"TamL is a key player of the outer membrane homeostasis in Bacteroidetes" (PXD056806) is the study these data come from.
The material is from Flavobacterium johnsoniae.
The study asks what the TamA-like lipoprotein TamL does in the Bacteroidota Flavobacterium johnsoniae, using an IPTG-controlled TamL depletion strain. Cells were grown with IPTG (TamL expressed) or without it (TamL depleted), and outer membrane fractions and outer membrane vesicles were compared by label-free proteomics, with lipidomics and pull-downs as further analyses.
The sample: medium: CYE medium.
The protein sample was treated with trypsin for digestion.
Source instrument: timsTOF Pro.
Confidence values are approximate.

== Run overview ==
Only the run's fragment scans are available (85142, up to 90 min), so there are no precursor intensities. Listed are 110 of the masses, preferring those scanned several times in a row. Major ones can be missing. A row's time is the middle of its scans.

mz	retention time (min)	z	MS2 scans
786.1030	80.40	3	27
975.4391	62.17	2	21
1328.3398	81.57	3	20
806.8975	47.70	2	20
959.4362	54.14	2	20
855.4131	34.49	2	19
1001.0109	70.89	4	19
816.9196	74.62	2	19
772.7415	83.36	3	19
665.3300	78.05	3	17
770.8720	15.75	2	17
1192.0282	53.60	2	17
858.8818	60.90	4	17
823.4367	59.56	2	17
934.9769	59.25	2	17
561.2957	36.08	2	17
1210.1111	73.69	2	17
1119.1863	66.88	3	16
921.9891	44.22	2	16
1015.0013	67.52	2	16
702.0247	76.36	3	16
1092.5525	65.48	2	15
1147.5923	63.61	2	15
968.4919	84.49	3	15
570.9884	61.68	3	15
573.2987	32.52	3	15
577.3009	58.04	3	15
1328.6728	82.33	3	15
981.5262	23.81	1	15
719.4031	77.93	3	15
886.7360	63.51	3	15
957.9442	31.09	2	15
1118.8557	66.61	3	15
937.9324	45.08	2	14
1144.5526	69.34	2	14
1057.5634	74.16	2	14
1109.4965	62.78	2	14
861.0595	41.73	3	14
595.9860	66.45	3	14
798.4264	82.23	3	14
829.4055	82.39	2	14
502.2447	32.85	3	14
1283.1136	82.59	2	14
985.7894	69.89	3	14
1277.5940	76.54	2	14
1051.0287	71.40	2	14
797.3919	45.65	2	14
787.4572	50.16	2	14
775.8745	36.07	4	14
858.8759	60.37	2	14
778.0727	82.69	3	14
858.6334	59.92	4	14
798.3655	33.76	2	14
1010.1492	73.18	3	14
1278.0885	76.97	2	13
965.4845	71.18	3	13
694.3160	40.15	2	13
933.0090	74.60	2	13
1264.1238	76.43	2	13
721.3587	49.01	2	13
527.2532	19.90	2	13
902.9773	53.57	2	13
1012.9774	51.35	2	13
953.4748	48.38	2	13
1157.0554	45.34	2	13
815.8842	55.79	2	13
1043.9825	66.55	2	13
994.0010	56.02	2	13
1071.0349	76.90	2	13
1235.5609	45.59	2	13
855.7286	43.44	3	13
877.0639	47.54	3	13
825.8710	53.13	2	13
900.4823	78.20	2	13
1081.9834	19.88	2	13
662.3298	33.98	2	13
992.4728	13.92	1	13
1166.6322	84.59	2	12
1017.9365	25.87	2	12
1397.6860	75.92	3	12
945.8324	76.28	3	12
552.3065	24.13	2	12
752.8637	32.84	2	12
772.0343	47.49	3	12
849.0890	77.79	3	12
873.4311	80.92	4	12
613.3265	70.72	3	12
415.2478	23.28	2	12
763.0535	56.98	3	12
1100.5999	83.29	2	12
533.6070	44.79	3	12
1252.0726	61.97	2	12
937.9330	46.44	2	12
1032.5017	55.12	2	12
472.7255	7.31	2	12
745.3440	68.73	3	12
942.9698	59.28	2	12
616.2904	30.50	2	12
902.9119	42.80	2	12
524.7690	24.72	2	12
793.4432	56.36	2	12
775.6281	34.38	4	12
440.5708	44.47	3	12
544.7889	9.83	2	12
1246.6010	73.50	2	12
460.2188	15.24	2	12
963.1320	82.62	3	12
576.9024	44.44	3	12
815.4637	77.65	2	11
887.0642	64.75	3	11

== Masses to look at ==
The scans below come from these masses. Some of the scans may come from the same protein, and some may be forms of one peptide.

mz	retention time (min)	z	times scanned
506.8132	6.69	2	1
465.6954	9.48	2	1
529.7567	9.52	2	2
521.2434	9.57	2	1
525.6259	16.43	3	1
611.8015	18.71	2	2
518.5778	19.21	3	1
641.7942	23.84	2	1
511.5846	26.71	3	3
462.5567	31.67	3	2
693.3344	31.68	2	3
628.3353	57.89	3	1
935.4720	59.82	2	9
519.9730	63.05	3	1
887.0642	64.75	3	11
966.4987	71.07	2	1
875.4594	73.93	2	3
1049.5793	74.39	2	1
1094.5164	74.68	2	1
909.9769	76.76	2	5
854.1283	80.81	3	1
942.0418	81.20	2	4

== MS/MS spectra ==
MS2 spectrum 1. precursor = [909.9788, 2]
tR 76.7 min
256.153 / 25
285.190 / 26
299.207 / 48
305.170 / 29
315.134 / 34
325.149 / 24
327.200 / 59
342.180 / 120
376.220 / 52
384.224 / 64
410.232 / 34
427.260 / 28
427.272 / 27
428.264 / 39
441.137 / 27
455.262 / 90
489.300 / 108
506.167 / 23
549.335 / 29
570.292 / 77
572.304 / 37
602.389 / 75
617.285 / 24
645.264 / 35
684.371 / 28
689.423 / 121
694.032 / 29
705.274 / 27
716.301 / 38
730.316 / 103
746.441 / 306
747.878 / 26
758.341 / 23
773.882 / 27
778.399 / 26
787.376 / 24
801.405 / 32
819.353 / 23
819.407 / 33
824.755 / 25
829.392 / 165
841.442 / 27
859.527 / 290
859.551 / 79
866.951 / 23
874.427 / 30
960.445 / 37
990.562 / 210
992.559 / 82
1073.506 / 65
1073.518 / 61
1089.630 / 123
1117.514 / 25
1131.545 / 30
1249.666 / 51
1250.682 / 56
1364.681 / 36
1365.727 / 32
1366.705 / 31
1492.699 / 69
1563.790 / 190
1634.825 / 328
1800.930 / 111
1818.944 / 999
Fragment matches: 376.220 = y4, 489.300 = y5 +L, 602.389 = y6 +L, 689.423 = y7 +S, 746.441 = y8 +G, 859.527 = y9 +L, 990.562 = y10 +M, 1089.630 = y11 +V, 1249.666 = y12 +C[+57.0215], 1364.681 = y13 +D, 1563.790 = y16 +AGA, 1634.825 = y17 +A, 327.200 = b4, 384.224 = b5 +G, 455.262 = b6 +A, 570.292 = b7 +D, 730.316 = b8 +C[+57.0215], 829.392 = b9 +V, 960.445 = b10 +M, 1073.506 = b11 +L, 773.882 = y16-NH3^2, 299.207 = a4, 1818.944 = precursor
Putative peptide: AIAAGADC[+57.0215]VMLGSLLAGTK
Reliability: firm, 99%
Competing matches: n/a

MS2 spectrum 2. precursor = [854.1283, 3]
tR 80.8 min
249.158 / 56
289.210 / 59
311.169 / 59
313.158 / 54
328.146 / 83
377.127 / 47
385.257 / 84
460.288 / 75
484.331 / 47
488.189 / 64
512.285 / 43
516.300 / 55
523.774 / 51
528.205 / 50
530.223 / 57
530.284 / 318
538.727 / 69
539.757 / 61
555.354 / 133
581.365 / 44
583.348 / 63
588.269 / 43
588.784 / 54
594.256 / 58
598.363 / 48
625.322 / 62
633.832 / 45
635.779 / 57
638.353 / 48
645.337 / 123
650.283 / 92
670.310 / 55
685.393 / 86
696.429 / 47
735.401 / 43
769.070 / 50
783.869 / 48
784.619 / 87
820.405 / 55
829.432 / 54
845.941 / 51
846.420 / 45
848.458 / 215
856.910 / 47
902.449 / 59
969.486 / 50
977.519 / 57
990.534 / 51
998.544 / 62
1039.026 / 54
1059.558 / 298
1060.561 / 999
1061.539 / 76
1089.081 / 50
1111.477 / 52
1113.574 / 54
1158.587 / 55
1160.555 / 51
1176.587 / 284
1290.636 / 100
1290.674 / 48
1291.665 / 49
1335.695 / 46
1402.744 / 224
Fragment matches: 385.257 = y3 +LPR, 484.331 = y4 +V, 598.363 = y5 +N, 685.393 = y6 +S, 848.458 = y7 +Y, 1059.558 = y9 +PN, 530.284 = y9^2, 583.348 = b6, 1176.587 = b11, 1402.744 = b13 +LL, 829.432 = b8-H2O, 1158.587 = b11-H2O, 555.354 = a6
Putative peptide: IIGEGLTYDDVLLVPNYSNVLPR
Reliability: good, 90%
Competing matches: n/a

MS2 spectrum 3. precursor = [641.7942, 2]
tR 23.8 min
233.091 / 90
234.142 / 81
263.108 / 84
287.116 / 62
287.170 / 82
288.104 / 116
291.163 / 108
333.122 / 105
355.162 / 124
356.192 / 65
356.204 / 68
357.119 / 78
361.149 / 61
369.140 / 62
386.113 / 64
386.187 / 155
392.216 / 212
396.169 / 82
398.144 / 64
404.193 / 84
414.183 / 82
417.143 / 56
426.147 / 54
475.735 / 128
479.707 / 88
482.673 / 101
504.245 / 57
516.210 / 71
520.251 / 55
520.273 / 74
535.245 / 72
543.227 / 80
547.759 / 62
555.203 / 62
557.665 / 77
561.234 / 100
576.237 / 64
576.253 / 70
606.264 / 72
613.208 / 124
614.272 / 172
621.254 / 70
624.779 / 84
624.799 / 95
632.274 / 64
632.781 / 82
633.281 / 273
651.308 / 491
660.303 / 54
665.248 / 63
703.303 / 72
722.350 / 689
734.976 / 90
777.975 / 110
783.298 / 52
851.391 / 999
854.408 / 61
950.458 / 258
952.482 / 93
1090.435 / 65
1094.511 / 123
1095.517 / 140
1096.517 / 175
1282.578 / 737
Fragment matches: 234.142 = y2 +SK, 291.163 = y3 +G, 392.216 = y4 +T, 520.273 = y5 +Q, 651.308 = y6 +M, 722.350 = y7 +A, 851.391 = y8 +E, 950.458 = y9 +V, 475.735 = y9^2, 1094.511 = y11 +GS, 547.759 = y11^2, 333.122 = b4, 561.234 = b6 +VE, 632.274 = b7 +A, 414.183 = b5-H2O, 543.227 = b6-H2O, 614.272 = b7-H2O, 632.781 = precursor-H2O^2, 633.281 = precursor-NH3^2, 1282.578 = precursor, 1095.517 = y11+i, 1096.517 = y11+2i
Putative peptide: GMGSVEAMQTGSK
Reliability: firm, 99%
Competing matches: n/a

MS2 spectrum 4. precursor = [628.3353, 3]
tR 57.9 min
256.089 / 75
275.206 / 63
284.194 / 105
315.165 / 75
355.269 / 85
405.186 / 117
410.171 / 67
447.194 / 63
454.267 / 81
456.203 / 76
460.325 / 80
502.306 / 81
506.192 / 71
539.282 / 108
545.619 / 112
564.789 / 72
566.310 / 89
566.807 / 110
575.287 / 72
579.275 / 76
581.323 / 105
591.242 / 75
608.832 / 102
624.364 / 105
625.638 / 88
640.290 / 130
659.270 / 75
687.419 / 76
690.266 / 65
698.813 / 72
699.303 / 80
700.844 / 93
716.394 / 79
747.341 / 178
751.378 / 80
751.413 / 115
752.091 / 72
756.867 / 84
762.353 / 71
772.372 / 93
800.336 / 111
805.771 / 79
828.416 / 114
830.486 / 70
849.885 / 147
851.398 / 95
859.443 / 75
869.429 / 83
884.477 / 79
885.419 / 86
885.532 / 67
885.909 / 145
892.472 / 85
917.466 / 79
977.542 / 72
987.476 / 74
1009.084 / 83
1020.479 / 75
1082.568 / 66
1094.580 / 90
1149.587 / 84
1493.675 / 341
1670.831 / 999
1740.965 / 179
Fragment matches: 275.206 = y2 +KK, 977.542 = y8, 1149.587 = y10 +GD, 575.287 = y10^2, 1670.831 = y15, 892.472 = y16^2 +I, 284.194 = b3 +VIA, 1020.479 = b10, 716.394 = b7-H2O
Putative peptide: VIAVTSYGDNFQEAIKK
Reliability: good, 90%
Competing matches: n/a

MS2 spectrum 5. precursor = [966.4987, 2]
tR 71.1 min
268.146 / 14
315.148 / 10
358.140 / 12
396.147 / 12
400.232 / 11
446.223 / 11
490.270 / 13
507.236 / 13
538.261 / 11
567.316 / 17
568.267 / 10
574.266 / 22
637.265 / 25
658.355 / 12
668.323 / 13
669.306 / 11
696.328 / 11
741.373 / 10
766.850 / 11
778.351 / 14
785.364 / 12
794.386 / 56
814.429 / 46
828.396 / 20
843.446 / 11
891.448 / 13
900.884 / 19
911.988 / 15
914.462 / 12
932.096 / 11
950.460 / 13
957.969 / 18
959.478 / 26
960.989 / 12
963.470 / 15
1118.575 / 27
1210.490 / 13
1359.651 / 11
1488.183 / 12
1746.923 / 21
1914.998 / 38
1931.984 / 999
Fragment matches: 814.429 = y7, 1746.923 = y16, 574.266 = b5, 778.351 = b7 +FG, 891.448 = b8 +I, 1118.575 = b11 +GGI, 957.969 = precursor-NH3^2
Putative peptide: NAMKEFGIGGIPIVDENK
Reliability: good, 90%
Competing matches: n/a

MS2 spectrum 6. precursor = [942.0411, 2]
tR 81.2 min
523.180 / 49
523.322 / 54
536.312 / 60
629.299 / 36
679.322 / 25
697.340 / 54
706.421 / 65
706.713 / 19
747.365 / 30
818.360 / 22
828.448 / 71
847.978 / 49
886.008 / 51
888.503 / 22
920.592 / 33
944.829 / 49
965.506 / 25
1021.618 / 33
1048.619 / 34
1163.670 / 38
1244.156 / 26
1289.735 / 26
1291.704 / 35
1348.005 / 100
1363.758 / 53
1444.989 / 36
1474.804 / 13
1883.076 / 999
Fragment matches: 536.312 = y4, 706.421 = y6 +GL, 1289.735 = y11, 1474.804 = y13 +NA, 523.322 = b5, 965.506 = b9, 828.448 = y15-NH3^2, 1883.076 = precursor
Putative peptide: LPVVNAQNELVGLITFR
Reliability: good, 90%
Competing matches: n/a

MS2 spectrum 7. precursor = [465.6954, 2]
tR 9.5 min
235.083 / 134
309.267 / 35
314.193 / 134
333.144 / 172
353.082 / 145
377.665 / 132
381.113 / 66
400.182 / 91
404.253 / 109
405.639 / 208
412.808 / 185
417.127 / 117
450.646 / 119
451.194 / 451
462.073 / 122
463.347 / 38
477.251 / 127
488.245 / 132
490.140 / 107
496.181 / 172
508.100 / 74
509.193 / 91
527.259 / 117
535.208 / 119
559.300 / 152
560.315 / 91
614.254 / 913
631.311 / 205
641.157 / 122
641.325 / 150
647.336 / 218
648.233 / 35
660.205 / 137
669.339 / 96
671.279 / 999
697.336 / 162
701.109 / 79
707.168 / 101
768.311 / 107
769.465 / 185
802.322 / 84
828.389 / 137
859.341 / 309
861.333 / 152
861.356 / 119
Fragment matches: 451.194 = y4, 614.254 = y5 +Y, 671.279 = y6 +G, 802.322 = y7 +M, 859.341 = y8 +G
Putative peptide: AGMGYC[+57.0215]GSK
Reliability: firm, 99%
Competing matches: n/a

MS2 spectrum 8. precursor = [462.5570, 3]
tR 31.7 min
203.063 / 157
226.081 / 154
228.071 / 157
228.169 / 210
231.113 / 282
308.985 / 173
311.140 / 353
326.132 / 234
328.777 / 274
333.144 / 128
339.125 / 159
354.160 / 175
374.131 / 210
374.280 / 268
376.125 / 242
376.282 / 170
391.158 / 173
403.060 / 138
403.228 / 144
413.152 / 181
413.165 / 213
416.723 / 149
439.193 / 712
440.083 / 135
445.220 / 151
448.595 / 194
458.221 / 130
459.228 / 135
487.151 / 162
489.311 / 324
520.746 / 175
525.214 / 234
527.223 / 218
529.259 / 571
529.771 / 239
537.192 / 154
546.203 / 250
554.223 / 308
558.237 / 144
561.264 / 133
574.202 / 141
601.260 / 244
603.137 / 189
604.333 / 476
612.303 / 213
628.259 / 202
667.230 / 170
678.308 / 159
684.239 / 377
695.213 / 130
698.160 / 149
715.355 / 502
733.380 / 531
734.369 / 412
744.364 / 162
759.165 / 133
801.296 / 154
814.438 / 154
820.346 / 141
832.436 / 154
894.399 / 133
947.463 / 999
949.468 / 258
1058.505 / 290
Fragment matches: 374.280 = y3 +VKK, 489.311 = y4 +D, 604.333 = y5 +D, 733.380 = y6 +E, 832.436 = y7 +V, 416.723 = y7^2, 947.463 = y8 +D, 311.140 = b2 +YF, 439.193 = b3 +Q, 554.223 = b4 +D, 715.355 = y6-H2O, 814.438 = y7-H2O, 1058.505 = y9-NH3, 529.259 = y9-H2O^2, 537.192 = b4-NH3, 458.221 = internal DDVK
Putative peptide: YFQDVEDDVKK
Reliability: firm, 99%
Competing matches: n/a

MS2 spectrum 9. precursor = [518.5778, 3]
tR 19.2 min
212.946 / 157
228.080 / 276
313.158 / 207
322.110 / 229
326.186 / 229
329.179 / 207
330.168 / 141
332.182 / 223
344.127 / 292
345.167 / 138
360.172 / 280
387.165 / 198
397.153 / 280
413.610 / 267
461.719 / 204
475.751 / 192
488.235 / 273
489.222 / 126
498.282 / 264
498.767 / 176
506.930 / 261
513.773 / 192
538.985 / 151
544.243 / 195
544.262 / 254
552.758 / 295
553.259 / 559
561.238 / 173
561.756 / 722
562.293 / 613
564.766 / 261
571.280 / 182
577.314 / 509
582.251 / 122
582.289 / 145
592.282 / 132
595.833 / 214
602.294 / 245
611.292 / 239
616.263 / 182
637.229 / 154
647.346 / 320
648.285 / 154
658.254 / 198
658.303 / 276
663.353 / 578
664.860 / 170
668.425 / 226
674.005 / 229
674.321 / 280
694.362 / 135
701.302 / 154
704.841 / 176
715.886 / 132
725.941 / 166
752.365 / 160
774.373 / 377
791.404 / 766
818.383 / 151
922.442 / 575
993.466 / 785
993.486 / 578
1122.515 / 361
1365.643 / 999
Against scan 3, the neutral mass is about 271.14 Da heavier. The peaks in common include scan 3's b6. Moved by the same mass: that scan's y3 to 562.293 (y5 here), y4 to 663.353 (y6 here), y5 to 791.404 (y7 here), y6 to 922.442 (y8 here), y7 to 993.486 (y9 here).
Fragment matches: 562.293 = y5, 663.353 = y6 +T, 791.404 = y7 +Q, 922.442 = y8 +M, 461.719 = y8^2, 993.486 = y9 +A, 1122.515 = y10 +E, 561.756 = y10^2, 611.292 = y11^2 +V, 1365.643 = y13 +GS, 561.238 = b6, 774.373 = y7-NH3, 488.235 = y9-H2O^2, 552.758 = y10-H2O^2, 553.259 = y10-NH3^2, 602.294 = y11-H2O^2, 674.321 = y13-H2O^2, 228.080 = b3-H2O
Putative peptide: GMGSVEAMQTGSKDR
Reliability: good, 90%
Competing matches: n/a

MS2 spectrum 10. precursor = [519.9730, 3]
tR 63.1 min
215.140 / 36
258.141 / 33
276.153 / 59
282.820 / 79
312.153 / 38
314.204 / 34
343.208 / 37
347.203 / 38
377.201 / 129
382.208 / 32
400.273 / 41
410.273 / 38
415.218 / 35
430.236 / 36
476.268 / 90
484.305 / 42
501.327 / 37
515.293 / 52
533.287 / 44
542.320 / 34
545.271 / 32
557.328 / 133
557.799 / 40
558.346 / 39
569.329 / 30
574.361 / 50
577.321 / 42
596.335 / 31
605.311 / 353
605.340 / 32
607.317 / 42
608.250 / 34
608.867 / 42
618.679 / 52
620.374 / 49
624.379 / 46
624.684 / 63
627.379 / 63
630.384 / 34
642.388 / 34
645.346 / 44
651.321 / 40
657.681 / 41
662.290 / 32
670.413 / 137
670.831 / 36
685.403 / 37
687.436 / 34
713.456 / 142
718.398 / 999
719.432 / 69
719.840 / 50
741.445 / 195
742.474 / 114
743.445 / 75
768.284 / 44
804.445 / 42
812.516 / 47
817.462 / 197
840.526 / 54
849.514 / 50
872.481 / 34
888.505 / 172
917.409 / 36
Fragment matches: 276.153 = y2 +EK, 377.201 = y3 +T, 476.268 = y4 +V, 605.311 = y5 +E, 718.398 = y6 +L, 817.462 = y7 +V, 888.505 = y8 +A, 557.328 = b5, 670.413 = b6 +L, 741.445 = b7 +A, 840.526 = b8 +V, 258.141 = y2-H2O, 410.273 = b4-H2O, 713.456 = a7, 812.516 = a8, 415.218 = internal TELA
Putative peptide: KVVTELAVLEVTEK
Reliability: firm, 99%
Competing matches: n/a

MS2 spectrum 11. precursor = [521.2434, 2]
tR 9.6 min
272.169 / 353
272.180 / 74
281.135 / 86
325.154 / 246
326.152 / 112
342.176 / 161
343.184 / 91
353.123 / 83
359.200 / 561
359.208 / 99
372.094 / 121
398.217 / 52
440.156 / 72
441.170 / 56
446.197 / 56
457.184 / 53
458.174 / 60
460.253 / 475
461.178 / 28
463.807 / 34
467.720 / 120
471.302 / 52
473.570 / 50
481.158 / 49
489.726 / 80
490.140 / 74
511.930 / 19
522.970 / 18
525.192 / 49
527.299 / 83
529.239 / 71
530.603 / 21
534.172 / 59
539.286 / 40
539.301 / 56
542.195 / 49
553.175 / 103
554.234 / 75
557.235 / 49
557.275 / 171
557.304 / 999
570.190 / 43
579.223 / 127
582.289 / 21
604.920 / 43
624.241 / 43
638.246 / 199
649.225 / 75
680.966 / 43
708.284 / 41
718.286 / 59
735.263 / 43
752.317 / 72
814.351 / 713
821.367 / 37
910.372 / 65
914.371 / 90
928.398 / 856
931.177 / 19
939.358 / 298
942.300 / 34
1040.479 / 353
Fragment matches: 272.169 = y2 +PR, 359.200 = y3 +S, 460.253 = y4 +T, 557.304 = y5 +P, 814.351 = y7 +N[-17.0265]C[+57.0215], 928.398 = y8 +N, 325.154 = b3 +LNN[-17.0265], 342.176 = y3-NH3, 539.301 = y5-H2O, 910.372 = y8-H2O, 752.317 = b7-H2O, 372.094 = internal NN[-17.0265]C[+57.0215]
Putative peptide: LNN[-17.0265]C[+57.0215]PTSPR
Reliability: fair, 70%
Competing matches: n/a

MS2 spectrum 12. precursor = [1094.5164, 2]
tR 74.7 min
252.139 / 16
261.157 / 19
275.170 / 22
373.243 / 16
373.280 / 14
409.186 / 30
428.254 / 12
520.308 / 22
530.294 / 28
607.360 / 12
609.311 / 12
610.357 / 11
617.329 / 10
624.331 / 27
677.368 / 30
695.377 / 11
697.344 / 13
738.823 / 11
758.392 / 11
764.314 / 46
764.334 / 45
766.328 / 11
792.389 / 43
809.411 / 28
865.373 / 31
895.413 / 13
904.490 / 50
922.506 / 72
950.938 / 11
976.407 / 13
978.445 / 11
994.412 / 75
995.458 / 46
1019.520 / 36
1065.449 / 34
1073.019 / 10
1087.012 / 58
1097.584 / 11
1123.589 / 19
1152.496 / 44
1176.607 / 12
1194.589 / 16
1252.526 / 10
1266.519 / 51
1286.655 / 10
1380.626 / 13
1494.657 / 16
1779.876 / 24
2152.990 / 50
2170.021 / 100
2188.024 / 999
Fragment matches: 275.170 = y2 +QK, 764.334 = y6, 865.373 = y7 +T, 994.412 = y8 +E, 1065.449 = y9 +A, 1152.496 = y10 +S, 1266.519 = y11 +N, 950.938 = y16^2, 695.377 = b6, 809.411 = b7 +N, 922.506 = b8 +L, 1123.589 = b10 +NS, 976.407 = y8-H2O, 738.823 = y13-NH3^2, 530.294 = b5-H2O, 677.368 = b6-H2O, 792.389 = b7-NH3, 904.490 = b8-H2O, 1019.520 = b9-NH3, 1176.607 = b11-H2O, 2188.024 = precursor, 409.186 = internal FFN
Putative peptide: LSSIFFNLNSAETNDEMQK
Reliability: firm, 99%
Competing matches: n/a

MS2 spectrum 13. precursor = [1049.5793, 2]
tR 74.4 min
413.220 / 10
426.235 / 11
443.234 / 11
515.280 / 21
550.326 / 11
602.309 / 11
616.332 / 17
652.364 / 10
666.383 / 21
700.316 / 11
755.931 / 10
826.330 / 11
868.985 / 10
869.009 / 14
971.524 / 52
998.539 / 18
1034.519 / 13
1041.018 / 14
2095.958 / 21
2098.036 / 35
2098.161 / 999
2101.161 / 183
Fragment matches: 515.280 = y5, 616.332 = y6 +T, 971.524 = y10, 755.931 = y15^2, 443.234 = b4-NH3, 2098.161 = precursor
Putative peptide: SKFPQIDVIVGNIATPEAAK
Reliability: tentative, 60%
Competing matches: n/a

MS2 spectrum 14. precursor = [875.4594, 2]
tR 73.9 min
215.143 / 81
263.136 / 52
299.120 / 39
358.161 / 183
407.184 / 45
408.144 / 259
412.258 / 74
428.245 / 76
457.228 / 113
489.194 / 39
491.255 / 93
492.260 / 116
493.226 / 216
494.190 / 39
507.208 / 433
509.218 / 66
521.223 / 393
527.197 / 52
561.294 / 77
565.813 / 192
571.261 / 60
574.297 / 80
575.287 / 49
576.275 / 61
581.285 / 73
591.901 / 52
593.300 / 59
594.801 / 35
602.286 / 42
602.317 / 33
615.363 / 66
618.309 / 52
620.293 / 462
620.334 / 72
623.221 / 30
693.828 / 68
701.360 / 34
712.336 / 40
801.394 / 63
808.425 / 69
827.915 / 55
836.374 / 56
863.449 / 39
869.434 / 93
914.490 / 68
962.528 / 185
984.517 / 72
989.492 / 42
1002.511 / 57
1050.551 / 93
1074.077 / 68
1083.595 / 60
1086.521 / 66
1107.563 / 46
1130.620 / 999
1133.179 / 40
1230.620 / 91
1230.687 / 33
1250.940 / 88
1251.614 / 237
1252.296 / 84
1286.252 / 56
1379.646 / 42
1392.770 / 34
Fragment matches: 962.528 = y9, 1130.620 = y11 +PA, 565.813 = y11^2, 358.161 = b3 +IED, 521.223 = b4 +Y, 620.293 = b5 +V, 602.286 = b5-H2O, 493.226 = a4, 507.208 = internal EDYV
Putative peptide: IEDYVPAFNEGIALAK
Reliability: good, 90%
Competing matches: n/a

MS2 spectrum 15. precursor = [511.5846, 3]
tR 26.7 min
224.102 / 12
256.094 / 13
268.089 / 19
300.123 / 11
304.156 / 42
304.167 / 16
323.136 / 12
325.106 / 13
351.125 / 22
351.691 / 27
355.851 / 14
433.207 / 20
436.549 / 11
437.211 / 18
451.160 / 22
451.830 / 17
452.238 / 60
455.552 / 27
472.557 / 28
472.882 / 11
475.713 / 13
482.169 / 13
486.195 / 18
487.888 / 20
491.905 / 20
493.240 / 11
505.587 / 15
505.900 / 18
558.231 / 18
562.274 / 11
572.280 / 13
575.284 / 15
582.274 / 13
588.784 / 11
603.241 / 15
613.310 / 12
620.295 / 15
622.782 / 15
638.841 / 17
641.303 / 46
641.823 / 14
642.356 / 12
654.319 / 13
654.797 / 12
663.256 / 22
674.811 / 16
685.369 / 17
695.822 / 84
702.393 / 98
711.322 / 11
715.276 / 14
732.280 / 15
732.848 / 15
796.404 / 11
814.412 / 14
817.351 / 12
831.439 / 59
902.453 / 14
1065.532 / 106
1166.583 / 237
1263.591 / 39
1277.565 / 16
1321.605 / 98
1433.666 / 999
Fragment matches: none made
Putative peptide: none found

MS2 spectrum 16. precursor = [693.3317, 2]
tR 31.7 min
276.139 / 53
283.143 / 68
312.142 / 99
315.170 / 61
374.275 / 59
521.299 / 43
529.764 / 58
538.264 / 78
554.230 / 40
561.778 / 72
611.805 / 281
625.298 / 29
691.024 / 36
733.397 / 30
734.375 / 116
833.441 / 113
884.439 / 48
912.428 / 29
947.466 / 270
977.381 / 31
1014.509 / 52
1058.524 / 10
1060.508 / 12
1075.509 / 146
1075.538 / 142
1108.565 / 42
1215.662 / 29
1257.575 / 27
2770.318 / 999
Same neutral mass as scan 8, in a different charge state and at about the same time. Recurring here: that scan's b4, y3 and y8.
Fragment matches: 374.275 = y3 +VKK, 947.466 = y8, 1075.538 = y9 +Q, 538.264 = y9^2, 611.805 = y10^2 +F, 554.230 = b4, 529.764 = y9-NH3^2, 283.143 = a2
Putative peptide: YFQDVEDDVKK
Reliability: firm, 99%
Competing matches: n/a

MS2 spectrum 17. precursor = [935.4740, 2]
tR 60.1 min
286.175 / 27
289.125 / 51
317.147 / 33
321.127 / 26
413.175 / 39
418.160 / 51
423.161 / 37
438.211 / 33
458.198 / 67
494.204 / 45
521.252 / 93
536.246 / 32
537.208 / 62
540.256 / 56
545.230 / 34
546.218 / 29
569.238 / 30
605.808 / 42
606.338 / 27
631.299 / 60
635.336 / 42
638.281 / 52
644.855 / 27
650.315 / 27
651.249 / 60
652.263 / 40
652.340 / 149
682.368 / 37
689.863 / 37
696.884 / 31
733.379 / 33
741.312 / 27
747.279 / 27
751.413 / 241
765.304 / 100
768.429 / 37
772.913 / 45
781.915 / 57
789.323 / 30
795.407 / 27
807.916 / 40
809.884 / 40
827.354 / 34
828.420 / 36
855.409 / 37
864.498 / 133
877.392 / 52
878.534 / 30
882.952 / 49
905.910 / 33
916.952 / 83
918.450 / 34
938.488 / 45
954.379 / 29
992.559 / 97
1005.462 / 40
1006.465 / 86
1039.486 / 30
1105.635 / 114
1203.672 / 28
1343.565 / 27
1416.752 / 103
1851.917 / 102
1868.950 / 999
Fragment matches: 537.208 = y5, 651.249 = y6 +N, 765.304 = y7 +N, 438.211 = b4, 652.340 = b6 +TI, 751.413 = b7 +V, 864.498 = b8 +L, 992.559 = b10 +GA, 1105.635 = b11 +I, 781.915 = b15^2, 882.952 = b17^2 +SN[+0.9840], 418.160 = y4-H2O, 747.279 = y7-H2O, 321.127 = b3-H2O, 521.252 = b5-H2O, 1416.752 = b14-H2O, 772.913 = b15-H2O^2, 317.147 = internal TQS, 458.198 = internal NNTQ
Putative peptide: SNHVTIVLGAINNTQSN[+0.9840]S
Reliability: fair, 75%
Competing matches: SNHVTIVLGAINNTQSNS selected as M+1, speculative, 10%; SNHVTIVLGAINNTQ[+0.9840]SNS, speculative, 5%

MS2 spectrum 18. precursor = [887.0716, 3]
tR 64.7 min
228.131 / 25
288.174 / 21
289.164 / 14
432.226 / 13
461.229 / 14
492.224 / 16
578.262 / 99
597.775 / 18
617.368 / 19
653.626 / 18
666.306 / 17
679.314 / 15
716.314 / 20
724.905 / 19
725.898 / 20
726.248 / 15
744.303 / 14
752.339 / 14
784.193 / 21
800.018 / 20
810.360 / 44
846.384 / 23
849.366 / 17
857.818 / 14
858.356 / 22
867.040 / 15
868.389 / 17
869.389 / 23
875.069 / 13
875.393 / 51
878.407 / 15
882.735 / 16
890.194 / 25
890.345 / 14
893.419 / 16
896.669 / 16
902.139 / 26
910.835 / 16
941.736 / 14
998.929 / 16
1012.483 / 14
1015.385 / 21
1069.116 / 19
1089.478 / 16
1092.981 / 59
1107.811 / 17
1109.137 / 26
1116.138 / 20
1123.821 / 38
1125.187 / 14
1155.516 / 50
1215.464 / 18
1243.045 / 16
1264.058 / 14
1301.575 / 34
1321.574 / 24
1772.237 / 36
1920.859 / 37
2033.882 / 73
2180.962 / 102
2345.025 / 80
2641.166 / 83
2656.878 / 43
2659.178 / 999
Fragment matches: none made
Putative peptide: none found

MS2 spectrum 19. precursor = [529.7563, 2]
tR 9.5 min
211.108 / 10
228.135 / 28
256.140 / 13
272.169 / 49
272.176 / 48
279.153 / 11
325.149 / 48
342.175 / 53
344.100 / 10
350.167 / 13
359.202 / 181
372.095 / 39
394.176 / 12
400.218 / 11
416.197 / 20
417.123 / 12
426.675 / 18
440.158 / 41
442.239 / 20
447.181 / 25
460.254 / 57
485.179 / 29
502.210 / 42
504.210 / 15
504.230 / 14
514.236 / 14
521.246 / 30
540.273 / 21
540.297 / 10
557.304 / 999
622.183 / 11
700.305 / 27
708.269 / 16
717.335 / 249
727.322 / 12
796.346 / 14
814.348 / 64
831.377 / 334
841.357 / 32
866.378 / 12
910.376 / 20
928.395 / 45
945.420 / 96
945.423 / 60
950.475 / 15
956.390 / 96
Fragment matches: 272.169 = y2 +PR, 359.202 = y3 +S, 460.254 = y4 +T, 557.304 = y5 +P, 279.153 = y5^2, 717.335 = y6 +C[+57.0215], 831.377 = y7 +N, 416.197 = y7^2, 945.420 = y8 +N, 228.135 = b2 +LN, 342.175 = b3 +N, 502.210 = b4 +C[+57.0215], 700.305 = b6 +PT, 442.239 = y4-H2O, 540.273 = y5-NH3, 350.167 = y6-H2O^2, 814.348 = y7-NH3, 928.395 = y8-NH3, 211.108 = b2-NH3, 325.149 = b3-NH3, 485.179 = b4-NH3, 866.378 = b8-H2O, 521.246 = precursor-NH3^2
Putative peptide: LNNC[+57.0215]PTSPR
Reliability: firm, 99%
Competing matches: n/a

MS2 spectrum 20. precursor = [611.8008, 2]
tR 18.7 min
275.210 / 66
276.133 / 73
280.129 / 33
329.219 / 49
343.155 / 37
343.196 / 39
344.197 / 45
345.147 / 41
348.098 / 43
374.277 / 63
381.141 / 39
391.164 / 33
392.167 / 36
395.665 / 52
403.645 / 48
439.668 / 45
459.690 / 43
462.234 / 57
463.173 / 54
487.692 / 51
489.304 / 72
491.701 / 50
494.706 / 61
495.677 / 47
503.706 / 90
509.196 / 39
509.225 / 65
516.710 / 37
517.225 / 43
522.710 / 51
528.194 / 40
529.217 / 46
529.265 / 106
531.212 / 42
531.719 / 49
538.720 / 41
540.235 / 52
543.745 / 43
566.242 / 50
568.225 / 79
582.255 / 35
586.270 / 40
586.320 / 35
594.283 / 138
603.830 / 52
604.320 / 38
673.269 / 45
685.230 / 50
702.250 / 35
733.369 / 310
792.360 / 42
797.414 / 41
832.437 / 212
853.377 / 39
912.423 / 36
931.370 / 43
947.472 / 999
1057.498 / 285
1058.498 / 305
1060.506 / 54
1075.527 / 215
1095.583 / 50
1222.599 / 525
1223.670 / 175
Relative to scan 16, this peptide measures about 163.06 Da lighter. Shared peaks include scan 16's y3, y8 and y9. Moved by the same mass: scan 16's b4 to 391.164 (b3 here).
Fragment matches: 275.210 = y2 +KK, 374.277 = y3 +V, 489.304 = y4 +D, 604.320 = y5 +D, 733.369 = y6 +E, 832.437 = y7 +V, 947.472 = y8 +D, 1075.527 = y9 +Q, 276.133 = b2 +FQ, 391.164 = b3 +D, 586.320 = y5-H2O, 1057.498 = y9-H2O, 529.265 = y9-H2O^2, 931.370 = b8-NH3, 1058.498 = b9-H2O, 1222.599 = precursor, 343.196 = internal DVK
Putative peptide: FQDVEDDVKK
Reliability: firm, 99%
Competing matches: n/a

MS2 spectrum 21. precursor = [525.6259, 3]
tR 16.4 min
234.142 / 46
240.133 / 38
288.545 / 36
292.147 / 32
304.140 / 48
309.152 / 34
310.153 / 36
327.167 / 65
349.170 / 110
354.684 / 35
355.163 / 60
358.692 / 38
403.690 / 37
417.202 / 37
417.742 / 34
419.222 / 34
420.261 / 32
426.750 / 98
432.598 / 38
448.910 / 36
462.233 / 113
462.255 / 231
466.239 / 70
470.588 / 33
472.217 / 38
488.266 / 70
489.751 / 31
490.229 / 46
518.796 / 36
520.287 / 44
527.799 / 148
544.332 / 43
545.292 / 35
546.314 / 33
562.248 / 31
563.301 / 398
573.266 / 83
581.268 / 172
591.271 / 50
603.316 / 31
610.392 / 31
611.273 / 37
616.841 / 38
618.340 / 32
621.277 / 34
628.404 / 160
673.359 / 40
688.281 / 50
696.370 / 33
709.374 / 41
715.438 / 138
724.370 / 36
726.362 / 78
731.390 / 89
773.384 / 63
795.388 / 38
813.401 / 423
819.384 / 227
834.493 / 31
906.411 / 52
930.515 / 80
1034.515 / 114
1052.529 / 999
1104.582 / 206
Fragment matches: 466.239 = y4, 581.268 = y5 +D, 709.374 = y6 +K, 1104.582 = y10, 616.841 = y11^2 +K, 731.390 = y13^2 +TQ, 403.690 = y7-NH3^2, 546.314 = b10-H2O^2
Putative peptide: LTQKPIANKDSFGR
Reliability: good, 90%
Competing matches: n/a

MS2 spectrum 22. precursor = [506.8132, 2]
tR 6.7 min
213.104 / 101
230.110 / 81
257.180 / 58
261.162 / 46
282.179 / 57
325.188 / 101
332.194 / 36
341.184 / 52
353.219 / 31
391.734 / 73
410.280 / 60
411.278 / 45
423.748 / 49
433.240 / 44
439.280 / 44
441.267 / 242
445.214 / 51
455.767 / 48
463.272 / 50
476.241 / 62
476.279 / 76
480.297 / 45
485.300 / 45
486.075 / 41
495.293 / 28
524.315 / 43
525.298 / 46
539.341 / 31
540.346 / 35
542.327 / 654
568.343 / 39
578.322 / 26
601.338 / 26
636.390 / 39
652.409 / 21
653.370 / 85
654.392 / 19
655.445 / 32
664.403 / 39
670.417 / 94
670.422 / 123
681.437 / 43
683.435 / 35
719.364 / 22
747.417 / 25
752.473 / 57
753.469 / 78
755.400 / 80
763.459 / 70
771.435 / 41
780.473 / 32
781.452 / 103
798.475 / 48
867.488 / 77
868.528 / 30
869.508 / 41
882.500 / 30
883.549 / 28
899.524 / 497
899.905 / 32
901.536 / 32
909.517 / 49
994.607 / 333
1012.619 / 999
Fragment matches: 332.194 = y3 +ANK, 542.327 = y5 +PI, 670.422 = y6 +K, 798.475 = y7 +Q, 899.524 = y8 +T, 568.343 = b5, 681.437 = b6 +I, 752.473 = b7 +A, 525.298 = y5-NH3, 781.452 = y7-NH3, 882.500 = y8-NH3, 441.267 = y8-H2O^2, 325.188 = b3-H2O, 664.403 = b6-NH3, 540.346 = a5, 282.179 = internal PIA
Putative peptide: LTQKPIANK
Reliability: firm, 99%
Competing matches: n/a

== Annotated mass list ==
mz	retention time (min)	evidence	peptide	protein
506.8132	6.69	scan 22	LTQKPIANK	guaB
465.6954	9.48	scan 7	AGMGYC[+57.0215]GSK	guaB
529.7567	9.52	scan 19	LNNC[+57.0215]PTSPR	rplV
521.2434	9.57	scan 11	LNN[-17.0265]C[+57.0215]PTSPR (uncertain)	rplV, if the peptide is right
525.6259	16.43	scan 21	LTQKPIANKDSFGR	guaB
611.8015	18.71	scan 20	FQDVEDDVKK	guaB
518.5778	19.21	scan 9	GMGSVEAMQTGSKDR	guaB
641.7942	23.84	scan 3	GMGSVEAMQTGSK	guaB
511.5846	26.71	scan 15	unknown	-
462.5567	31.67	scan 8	YFQDVEDDVKK	guaB
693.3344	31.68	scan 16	YFQDVEDDVKK	guaB
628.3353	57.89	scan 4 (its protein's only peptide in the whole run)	VIAVTSYGDNFQEAIKK	purD (rests on one peptide)
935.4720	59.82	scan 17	SNHVTIVLGAINNTQSN[+0.9840]S (modification uncertain)	rplV
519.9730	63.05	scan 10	KVVTELAVLEVTEK	3-oxoacid CoA-transferase subunit B (A0A1M5RBM8)
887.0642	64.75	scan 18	unknown	-
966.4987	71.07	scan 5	NAMKEFGIGGIPIVDENK	guaB
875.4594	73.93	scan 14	IEDYVPAFNEGIALAK	Peptidase family M3 Oligopeptidase A (A5FMU9)
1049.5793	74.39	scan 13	SKFPQIDVIVGNIATPEAAK (uncertain)	guaB, if the peptide is right
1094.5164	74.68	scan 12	LSSIFFNLNSAETNDEMQK	Peptidase family M3 Oligopeptidase A (A5FMU9)
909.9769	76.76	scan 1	AIAAGADC[+57.0215]VMLGSLLAGTK	guaB
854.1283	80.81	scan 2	IIGEGLTYDDVLLVPNYSNVLPR	guaB
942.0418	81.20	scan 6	LPVVNAQNELVGLITFR	guaB

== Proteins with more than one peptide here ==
- Scans 1, 2, 3, 5, 6, 7, 8, 9, 16, 20, 21 and 22: 11 peptides of Inosine-5'-monophosphate dehydrogenase (guaB, A0A1M7C5P0). These scans cover residues 8-30, 115-132, 186-202, 207-220, 353-371, 390-415 and 444-452 of its 490 residues. Scan 13 may belong here too.
- Scans 12 and 14: 2 peptides of Peptidase family M3 Oligopeptidase A (Fjoh_0429, A5FMU9). These scans cover residues 22-37 and 69-87 of its 675 residues.
- Scans 17 and 19: 2 peptides of Large ribosomal subunit protein uL22 (rplV, A5FMZ5). These scans cover residues 24-32 and 120-137 of its 137 residues. Scan 11 may belong here too.